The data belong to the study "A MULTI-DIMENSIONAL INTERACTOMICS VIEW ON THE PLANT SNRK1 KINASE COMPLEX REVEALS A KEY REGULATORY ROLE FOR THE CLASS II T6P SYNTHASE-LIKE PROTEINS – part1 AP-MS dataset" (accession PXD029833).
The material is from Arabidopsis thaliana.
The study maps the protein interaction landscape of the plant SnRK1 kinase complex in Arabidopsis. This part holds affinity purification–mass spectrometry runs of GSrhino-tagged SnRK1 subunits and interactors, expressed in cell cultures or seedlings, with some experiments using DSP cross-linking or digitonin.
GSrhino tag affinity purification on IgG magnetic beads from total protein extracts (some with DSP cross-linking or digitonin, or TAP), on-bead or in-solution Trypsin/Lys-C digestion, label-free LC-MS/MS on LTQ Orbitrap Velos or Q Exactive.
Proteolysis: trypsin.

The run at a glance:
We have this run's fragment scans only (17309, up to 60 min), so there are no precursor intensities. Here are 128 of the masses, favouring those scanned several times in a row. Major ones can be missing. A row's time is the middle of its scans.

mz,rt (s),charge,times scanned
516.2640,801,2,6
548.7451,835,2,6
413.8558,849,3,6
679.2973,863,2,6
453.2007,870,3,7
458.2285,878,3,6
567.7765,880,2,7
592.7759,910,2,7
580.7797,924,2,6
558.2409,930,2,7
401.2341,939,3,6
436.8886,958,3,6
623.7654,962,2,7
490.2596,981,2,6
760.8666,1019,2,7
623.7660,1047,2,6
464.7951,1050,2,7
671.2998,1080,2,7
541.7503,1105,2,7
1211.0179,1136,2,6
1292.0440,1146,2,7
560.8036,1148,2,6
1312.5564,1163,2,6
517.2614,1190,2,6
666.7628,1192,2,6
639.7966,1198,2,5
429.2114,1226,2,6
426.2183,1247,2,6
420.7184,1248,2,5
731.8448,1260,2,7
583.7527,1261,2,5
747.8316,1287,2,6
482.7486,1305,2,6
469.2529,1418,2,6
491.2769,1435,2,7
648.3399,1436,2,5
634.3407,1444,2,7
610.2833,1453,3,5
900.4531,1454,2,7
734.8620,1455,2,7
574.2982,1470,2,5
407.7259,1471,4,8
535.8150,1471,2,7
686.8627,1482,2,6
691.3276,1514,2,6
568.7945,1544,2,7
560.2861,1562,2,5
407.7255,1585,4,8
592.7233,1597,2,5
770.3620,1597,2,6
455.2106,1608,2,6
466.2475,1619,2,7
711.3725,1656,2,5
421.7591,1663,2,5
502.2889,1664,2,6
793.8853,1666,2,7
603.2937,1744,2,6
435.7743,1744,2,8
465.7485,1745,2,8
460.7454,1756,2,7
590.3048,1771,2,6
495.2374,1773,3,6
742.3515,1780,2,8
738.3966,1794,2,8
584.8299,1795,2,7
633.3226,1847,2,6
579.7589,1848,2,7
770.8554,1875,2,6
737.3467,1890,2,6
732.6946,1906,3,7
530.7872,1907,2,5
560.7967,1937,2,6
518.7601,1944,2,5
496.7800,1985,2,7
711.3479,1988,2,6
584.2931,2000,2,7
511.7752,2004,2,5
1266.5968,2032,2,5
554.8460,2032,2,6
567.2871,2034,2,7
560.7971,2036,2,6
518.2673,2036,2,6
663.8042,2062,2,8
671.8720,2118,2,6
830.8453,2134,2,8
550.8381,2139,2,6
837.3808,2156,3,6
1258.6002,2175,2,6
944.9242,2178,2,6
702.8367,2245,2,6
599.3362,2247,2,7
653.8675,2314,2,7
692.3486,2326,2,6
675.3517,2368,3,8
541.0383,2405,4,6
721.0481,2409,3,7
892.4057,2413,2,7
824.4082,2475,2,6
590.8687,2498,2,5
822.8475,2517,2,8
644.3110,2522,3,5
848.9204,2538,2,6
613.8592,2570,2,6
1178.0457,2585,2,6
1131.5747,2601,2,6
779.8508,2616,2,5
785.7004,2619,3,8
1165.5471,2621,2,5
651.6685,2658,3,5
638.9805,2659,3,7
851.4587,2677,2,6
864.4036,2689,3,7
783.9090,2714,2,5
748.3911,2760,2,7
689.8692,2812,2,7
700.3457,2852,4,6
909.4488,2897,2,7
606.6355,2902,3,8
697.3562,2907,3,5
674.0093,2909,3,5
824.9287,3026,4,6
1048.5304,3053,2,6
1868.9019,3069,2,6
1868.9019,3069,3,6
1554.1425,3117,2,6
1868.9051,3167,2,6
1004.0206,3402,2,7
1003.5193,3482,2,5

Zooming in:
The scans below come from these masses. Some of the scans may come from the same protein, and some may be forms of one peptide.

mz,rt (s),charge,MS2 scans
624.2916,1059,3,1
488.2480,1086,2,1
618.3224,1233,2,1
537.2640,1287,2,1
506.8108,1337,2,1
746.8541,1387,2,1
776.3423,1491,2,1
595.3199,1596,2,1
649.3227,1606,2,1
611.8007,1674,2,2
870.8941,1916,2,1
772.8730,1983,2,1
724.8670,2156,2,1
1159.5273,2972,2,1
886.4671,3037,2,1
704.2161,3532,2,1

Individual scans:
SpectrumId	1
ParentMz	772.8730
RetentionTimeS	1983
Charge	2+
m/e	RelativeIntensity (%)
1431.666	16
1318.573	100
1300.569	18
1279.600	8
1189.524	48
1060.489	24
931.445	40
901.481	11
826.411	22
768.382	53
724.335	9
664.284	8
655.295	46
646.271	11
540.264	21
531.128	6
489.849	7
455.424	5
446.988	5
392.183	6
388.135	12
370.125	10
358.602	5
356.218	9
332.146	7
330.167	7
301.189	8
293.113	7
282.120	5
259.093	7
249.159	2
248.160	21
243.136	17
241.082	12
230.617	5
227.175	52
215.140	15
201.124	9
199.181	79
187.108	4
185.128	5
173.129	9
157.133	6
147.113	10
Peak identities: 147.113 is y1 +K, 248.160 is y2 +T, 540.264 is y4 +YE, 655.295 is y5 +D, 768.382 is y6 +I, 931.445 is y7 +Y, 1060.489 is y8 +E, 1189.524 is y9 +E, 1318.573 is y10 +E, 1431.666 is y11 +L, 227.175 is b2 +IL, 356.218 is b3 +E, 1300.569 is y10-H2O, 199.181 is a2, 215.140 is internal LE-CO, 241.082 is internal EE-H2O, 243.136 is internal LE, 259.093 is internal EE, 293.113 is internal EY, 370.125 is internal EEE-H2O, 388.135 is internal EEE, 392.183 is internal YID
Best match: ILEEEYIDYETK
Confidence: 0.99
Source protein: At5g13560 (At5g13560, Q8GY46)

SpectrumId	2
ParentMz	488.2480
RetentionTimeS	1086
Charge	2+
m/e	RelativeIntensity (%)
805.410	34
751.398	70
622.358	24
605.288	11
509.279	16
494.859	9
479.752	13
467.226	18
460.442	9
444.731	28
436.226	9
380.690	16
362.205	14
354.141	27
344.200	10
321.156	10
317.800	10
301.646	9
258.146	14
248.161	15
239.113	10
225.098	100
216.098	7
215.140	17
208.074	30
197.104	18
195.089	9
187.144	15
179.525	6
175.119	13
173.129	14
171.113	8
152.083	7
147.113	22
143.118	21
Peak identities: 147.113 is y1 +K, 248.161 is y2 +T, 362.205 is y3 +N, 622.358 is y5 +LF, 751.398 is y6 +E, 444.731 is y7^2 +H, 225.098 is b2 +SH, 354.141 is b3 +E, 467.226 is b4 +L, 197.104 is a2, 216.098 is internal NT
Best match: SHELFNTK
Confidence: 0.99
Source protein: Structural maintenance of chromosomes protein 3 (SMC3, Q56YN8)

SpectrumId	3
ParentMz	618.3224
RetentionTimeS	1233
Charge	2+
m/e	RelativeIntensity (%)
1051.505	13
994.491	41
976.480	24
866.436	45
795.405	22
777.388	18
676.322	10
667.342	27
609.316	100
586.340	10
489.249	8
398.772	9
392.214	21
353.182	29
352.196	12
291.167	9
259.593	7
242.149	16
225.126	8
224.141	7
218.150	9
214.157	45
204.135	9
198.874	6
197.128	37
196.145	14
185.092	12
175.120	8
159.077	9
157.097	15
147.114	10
Peak identities: 147.114 is y1 +K, 204.135 is y2 +G, 291.167 is y3 +S, 392.214 is y4 +T, 667.342 is y6 +FQ, 795.405 is y7 +Q, 866.436 is y8 +A, 994.491 is y9 +Q, 242.149 is b2 +QI, 777.388 is y7-H2O, 976.480 is y9-H2O, 224.141 is b2-H2O, 225.126 is b2-NH3, 352.196 is b3-H2O, 353.182 is b3-NH3, 214.157 is a2, 609.316 is precursor-H2O^2
Best match: QIQAQFQTSGK
Confidence: 0.99
Source protein: Enhancer of mRNA-decapping protein 4 (VCS, Q9LTT8)

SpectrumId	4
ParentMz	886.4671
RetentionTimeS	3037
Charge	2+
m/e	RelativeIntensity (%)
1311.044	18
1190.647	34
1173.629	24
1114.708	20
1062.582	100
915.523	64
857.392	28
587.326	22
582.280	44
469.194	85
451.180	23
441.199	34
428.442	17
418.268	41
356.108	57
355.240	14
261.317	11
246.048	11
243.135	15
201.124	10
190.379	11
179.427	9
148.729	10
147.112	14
Peak identities: 147.112 is y1 +K, 418.268 is y4 +TGL, 915.523 is y9, 1062.582 is y10 +F, 1190.647 is y11 +Q, 356.108 is b3 +[Gln->pyro-Glu]-QDE, 469.194 is b4 +L, 582.280 is b5 +L, 857.392 is b7 +QF, 1173.629 is y11-NH3, 587.326 is y11-NH3^2, 451.180 is b4-H2O, 441.199 is a4, 243.135 is internal EL
Best match: [Gln->pyro-Glu]-QDELLQFAQNAITGLK
Confidence: 0.90
Source protein: At5g13560 (At5g13560, Q8GY46)

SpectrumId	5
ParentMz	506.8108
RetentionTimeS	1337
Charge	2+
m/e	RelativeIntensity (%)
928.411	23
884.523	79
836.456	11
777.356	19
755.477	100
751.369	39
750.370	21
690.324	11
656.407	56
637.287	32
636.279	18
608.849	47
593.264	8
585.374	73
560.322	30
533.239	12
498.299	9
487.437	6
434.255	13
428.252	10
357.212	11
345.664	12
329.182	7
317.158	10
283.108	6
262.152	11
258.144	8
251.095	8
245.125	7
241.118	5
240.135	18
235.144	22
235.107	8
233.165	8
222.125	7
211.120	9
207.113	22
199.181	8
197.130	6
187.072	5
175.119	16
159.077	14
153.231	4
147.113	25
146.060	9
Peak identities: 175.119 is y1 +R, 262.152 is y2 +S, 585.374 is y5 +PLI, 656.407 is y6 +A, 755.477 is y7 +V, 884.523 is y8 +E, 258.144 is b2 +KE, 357.212 is b3 +V, 428.252 is b4 +A, 245.125 is y2-NH3, 434.255 is y8-NH3^2, 240.135 is b2-H2O, 241.118 is b2-NH3, 498.299 is precursor-NH3^2
Best match: KEVAPLISR
Confidence: 0.99
Source protein: At5g13560 (At5g13560, Q8GY46)

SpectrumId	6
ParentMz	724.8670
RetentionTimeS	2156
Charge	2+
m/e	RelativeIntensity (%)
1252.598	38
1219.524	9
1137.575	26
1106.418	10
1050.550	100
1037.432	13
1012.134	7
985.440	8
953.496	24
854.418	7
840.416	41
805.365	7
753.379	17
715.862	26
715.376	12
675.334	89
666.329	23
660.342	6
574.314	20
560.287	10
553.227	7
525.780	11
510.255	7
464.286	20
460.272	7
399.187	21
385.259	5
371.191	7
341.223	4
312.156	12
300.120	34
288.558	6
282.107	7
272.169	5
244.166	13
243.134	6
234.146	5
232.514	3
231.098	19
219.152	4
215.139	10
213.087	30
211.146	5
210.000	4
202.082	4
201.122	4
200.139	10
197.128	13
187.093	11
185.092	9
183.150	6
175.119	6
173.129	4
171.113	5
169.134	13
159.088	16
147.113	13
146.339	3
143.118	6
Peak identities: 147.113 is y1 +K, 464.286 is y4 +FGI, 753.379 is y7 +SSD, 840.416 is y8 +S, 953.496 is y9 +I, 1050.550 is y10 +P, 525.780 is y10^2, 1137.575 is y11 +S, 1252.598 is y12 +D, 675.334 is y13^2 +P, 197.128 is b2 +VP, 312.156 is b3 +D, 399.187 is b4 +S, 985.440 is b10, 560.287 is y11-H2O^2, 666.329 is y13-H2O^2, 169.134 is a2, 371.191 is a4, 715.862 is precursor-H2O^2, 143.118 is internal GI-CO, 171.113 is internal GI, 173.129 is internal IS-CO, 183.150 is internal PI-CO, 185.092 is internal SP, 201.122 is internal IS, 211.146 is internal PI, 213.087 is internal PD, 282.107 is internal PDS-H2O, 300.120 is internal PDS, 510.255 is internal PDSPI
Best match: VPDSPISSSDFGIK
Confidence: 0.99
Source protein: FCS-Like Zinc finger 8 (FLZ8, Q8L471)

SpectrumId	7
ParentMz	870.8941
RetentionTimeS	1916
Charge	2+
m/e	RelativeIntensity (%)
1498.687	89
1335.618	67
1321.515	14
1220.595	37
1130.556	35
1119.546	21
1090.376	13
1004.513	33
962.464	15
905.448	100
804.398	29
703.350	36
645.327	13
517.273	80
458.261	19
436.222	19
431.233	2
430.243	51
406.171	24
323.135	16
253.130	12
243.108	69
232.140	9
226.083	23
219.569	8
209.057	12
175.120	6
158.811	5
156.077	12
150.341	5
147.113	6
Peak identities: 175.120 is y1 +R, 232.140 is y2 +G, 430.243 is y4 +PT, 517.273 is y5 +S, 703.350 is y6 +W, 804.398 is y7 +T, 905.448 is y8 +T, 1004.513 is y9 +V, 1119.546 is y10 +D, 1220.595 is y11 +T, 1335.618 is y12 +D, 1498.687 is y13 +Y, 243.108 is b2 +NQ, 406.171 is b3 +Y, 226.083 is b2-NH3
Best match: NQYDTDVTTWSPTGR
Confidence: 0.99
Source protein: Proteasome subunit alpha type-1-A (PAF1, P34066) (or a close relative)

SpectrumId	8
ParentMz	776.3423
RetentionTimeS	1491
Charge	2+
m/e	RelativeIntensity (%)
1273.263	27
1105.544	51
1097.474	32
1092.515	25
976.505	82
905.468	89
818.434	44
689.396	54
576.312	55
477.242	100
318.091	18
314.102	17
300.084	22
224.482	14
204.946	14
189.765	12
Peak identities: 477.242 is y5, 576.312 is y6 +V, 689.396 is y7 +I, 818.434 is y8 +E, 905.468 is y9 +S, 976.505 is y10 +A, 1105.544 is y11 +E, 318.091 is b3 +DDS, 300.084 is b3-H2O
Best match: DDSEEASEIVGTSGR
Confidence: 0.99
Source protein: Protein RRP6-like 2 (RRP6L2, A9LLI7)

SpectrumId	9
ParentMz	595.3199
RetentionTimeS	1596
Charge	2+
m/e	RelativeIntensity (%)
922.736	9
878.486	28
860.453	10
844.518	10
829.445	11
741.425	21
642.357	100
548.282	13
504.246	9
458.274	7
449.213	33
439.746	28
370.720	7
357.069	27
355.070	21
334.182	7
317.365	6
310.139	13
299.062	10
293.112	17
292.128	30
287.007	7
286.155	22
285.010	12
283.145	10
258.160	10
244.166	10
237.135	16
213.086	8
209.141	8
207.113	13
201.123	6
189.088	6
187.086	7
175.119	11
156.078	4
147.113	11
Peak identities: 175.119 is y1 +R, 458.274 is y4 +PVS, 642.357 is y6 +PS, 741.425 is y7 +V, 878.486 is y8 +H, 439.746 is y8^2, 213.086 is b2 +DP, 449.213 is b4 +VH, 548.282 is b5 +V, 209.141 is internal VH-CO, 237.135 is internal VH
Best match: DPVHVPSPVSR
Confidence: 0.99
Source protein: GBF-interacting protein 1 N-terminal domain-containing protein (Q9LVK1)

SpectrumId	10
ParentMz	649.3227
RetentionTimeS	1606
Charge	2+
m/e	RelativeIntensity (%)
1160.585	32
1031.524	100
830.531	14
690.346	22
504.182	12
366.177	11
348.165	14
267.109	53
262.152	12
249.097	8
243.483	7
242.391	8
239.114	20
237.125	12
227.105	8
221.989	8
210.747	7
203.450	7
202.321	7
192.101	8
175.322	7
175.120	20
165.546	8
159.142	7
Peak identities: 175.120 is y1 +R, 262.152 is y2 +S, 690.346 is y6, 1031.524 is y9 +VEI, 1160.585 is y10 +E, 267.109 is b2 +HE, 366.177 is b3 +V, 249.097 is b2-H2O, 348.165 is b3-H2O, 239.114 is a2
Best match: HEVEIGELESR
Confidence: 0.99
Source protein: Structural maintenance of chromosomes protein 3 (SMC3, Q56YN8)

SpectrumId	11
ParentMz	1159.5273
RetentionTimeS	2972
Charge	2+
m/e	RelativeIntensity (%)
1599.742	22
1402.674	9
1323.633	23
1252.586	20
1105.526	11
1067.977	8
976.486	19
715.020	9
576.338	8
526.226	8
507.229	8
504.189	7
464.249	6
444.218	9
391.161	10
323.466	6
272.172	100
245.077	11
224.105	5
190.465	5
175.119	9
Peak identities: 175.119 is y1 +R, 272.172 is y2 +P, 444.218 is y4 +GD, 976.486 is y9, 1105.526 is y10 +E, 1252.586 is y11 +F, 1323.633 is y12 +A, 1599.742 is y14 +FE, 391.161 is b4-H2O
Best match: TGYSYFFEAFESFNALGDPR
Confidence: 0.90
Source protein: 26S proteasome non-ATPase regulatory subunit 11 homolog (RPN6, Q9LP45)

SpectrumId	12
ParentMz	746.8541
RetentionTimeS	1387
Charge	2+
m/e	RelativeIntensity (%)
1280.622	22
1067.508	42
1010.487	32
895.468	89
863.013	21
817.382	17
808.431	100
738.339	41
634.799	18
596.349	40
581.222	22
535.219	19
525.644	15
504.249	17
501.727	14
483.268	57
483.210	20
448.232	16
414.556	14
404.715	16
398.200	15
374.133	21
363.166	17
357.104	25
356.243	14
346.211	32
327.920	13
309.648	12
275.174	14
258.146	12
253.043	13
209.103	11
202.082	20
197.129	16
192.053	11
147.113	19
Peak identities: 147.113 is y1 +K, 275.174 is y2 +Q, 346.211 is y3 +A, 483.268 is y4 +H, 596.349 is y5 +I, 808.431 is y7 +PD, 404.715 is y7^2, 895.468 is y8 +S, 448.232 is y8^2, 1010.487 is y9 +D, 1067.508 is y10 +G, 634.799 is y12^2 +SN, 483.210 is b5, 258.146 is y2-NH3, 581.222 is b6-NH3, 197.129 is a2, 738.339 is precursor-NH3^2, 202.082 is internal SN, 209.103 is internal HA, 374.133 is internal SNGD
Best match: [Gln->pyro-Glu]-QLSNGDSPDIHAQK
Confidence: 0.99
Source protein: At5g13560 (At5g13560, Q8GY46)

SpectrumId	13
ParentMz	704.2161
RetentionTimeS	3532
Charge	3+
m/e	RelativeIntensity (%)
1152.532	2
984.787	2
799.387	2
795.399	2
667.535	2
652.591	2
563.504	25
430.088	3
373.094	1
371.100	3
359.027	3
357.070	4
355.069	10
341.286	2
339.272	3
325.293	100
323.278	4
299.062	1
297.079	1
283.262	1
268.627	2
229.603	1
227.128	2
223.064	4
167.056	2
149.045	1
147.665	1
Peak identities: no ion series assigned
Best match: none found

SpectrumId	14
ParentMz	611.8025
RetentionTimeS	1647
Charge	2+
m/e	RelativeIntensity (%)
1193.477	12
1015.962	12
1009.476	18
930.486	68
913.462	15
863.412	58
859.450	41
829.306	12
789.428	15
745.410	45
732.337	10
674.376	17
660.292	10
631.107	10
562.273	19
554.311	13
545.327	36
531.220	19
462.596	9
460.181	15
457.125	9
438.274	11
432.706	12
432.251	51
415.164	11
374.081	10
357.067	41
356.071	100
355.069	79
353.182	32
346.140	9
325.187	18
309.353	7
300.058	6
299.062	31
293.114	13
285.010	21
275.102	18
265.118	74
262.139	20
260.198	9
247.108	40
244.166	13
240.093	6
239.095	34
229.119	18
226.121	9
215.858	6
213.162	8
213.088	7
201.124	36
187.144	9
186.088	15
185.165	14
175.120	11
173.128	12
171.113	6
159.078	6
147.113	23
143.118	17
Peak identities: 147.113 is y1 +K, 262.139 is y2 +D, 432.251 is y4 +GL, 545.327 is y5 +I, 674.376 is y6 +E, 745.410 is y7 +A, 859.450 is y8 +N, 930.486 is y9 +A, 293.114 is b2 +EY, 913.462 is y9-NH3, 275.102 is b2-H2O, 346.140 is b3-H2O, 460.181 is b4-H2O, 531.220 is b5-H2O, 265.118 is a2
Best match: EYANAEIGLDK
Confidence: 0.99
Source protein: T-complex protein 1 subunit theta (CCT8, Q94K05)

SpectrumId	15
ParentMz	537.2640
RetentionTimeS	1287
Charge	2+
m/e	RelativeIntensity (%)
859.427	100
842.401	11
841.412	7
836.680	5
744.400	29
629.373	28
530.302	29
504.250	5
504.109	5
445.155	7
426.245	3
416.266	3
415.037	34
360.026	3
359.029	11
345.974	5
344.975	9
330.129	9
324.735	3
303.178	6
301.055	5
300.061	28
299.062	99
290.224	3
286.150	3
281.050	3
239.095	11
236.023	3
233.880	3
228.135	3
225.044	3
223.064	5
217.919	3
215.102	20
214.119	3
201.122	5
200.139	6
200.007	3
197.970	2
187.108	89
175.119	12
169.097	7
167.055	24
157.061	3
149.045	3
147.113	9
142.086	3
Peak identities: 175.119 is y1 +R, 303.178 is y2 +Q, 416.266 is y3 +L, 530.302 is y4 +N, 629.373 is y5 +V, 744.400 is y6 +D, 859.427 is y7 +D, 215.102 is b2 +DV, 330.129 is b3 +D, 445.155 is b4 +D, 286.150 is y2-NH3, 841.412 is y7-H2O, 842.401 is y7-NH3, 187.108 is a2, 200.139 is internal NL-CO, 214.119 is internal VN, 228.135 is internal NL
Best match: DVDDVNLQR
Confidence: 0.99
Source protein: Brefeldin A-inhibited guanine nucleotide-exchange protein 5 (BIG5, F4IXW2)

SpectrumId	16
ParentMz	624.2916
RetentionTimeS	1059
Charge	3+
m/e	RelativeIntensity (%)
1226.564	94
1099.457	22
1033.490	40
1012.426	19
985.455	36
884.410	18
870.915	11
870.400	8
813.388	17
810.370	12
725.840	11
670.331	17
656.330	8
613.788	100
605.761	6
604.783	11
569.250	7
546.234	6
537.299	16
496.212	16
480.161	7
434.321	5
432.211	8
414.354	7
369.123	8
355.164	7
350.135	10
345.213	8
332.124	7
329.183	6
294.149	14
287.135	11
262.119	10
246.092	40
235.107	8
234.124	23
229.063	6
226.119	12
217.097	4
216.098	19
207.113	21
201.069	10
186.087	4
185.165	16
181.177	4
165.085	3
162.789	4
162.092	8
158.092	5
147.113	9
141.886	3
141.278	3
Peak identities: 147.113 is y1 +K, 207.113 is y3^2 +EH, 656.330 is y5 +DK, 1226.564 is y10, 613.788 is y10^2, 670.331 is y11^2 +I, 813.388 is y14^2 +ASQ, 246.092 is b2 +MN, 870.400 is b8, 604.783 is y10-H2O^2, 725.840 is y12-NH3^2, 229.063 is b2-NH3, 158.092 is internal NA-CO, 186.087 is internal NA, 216.098 is internal SQ, 226.119 is internal PQ, 287.135 is internal ASQ, 329.183 is internal SQI, 355.164 is internal PQE
Best match: MNASQIPQESEDKEHK
Confidence: 0.90
Source protein: At5g13560 (At5g13560, Q8GY46)
Probable second peptide in the scan: FSDSSVQSDM[Oxidation]K, charge 2, m/z 623.77; its peaks: 235.107 is b2, 294.149 is y2, 350.135 is b3, 810.370 is y7, 1012.426 is y9, 1099.457 is y10

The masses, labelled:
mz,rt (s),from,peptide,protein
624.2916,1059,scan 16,MNASQIPQESEDKEHK,At5g13560 (Q8GY46)
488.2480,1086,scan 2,SHELFNTK,SMC3
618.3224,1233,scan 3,QIQAQFQTSGK,VCS
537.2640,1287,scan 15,DVDDVNLQR,BIG5
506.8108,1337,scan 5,KEVAPLISR,At5g13560 (Q8GY46)
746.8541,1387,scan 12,[Gln->pyro-Glu]-QLSNGDSPDIHAQK,At5g13560 (Q8GY46)
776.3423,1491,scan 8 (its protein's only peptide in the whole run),DDSEEASEIVGTSGR,RRP6L2 (rests on one peptide)
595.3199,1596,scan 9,DPVHVPSPVSR,GBF-interacting protein 1 N-terminal domain-containing protein (Q9LVK1)
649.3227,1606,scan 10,HEVEIGELESR,SMC3
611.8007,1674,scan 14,EYANAEIGLDK,CCT8
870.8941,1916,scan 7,NQYDTDVTTWSPTGR,PAF1 (or a close relative)
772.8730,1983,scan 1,ILEEEYIDYETK,At5g13560 (Q8GY46)
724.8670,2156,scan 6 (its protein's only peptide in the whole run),VPDSPISSSDFGIK,FLZ8 (rests on one peptide)
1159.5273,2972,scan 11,TGYSYFFEAFESFNALGDPR,RPN6
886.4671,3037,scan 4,[Gln->pyro-Glu]-QDELLQFAQNAITGLK,At5g13560 (Q8GY46)
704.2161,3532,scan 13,no label,-

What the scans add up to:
- Scans 1, 4, 5, 12 and 16: 5 peptides of At5g13560 (At5g13560, Q8GY46). These scans cover residues 205-220, 242-257, 288-301, 474-482 and 516-527 of its 679 residues.
- Scans 2 and 10: 2 peptides of Structural maintenance of chromosomes protein 3 (SMC3, Q56YN8). These scans cover residues 437-447 and 451-458 of its 1204 residues.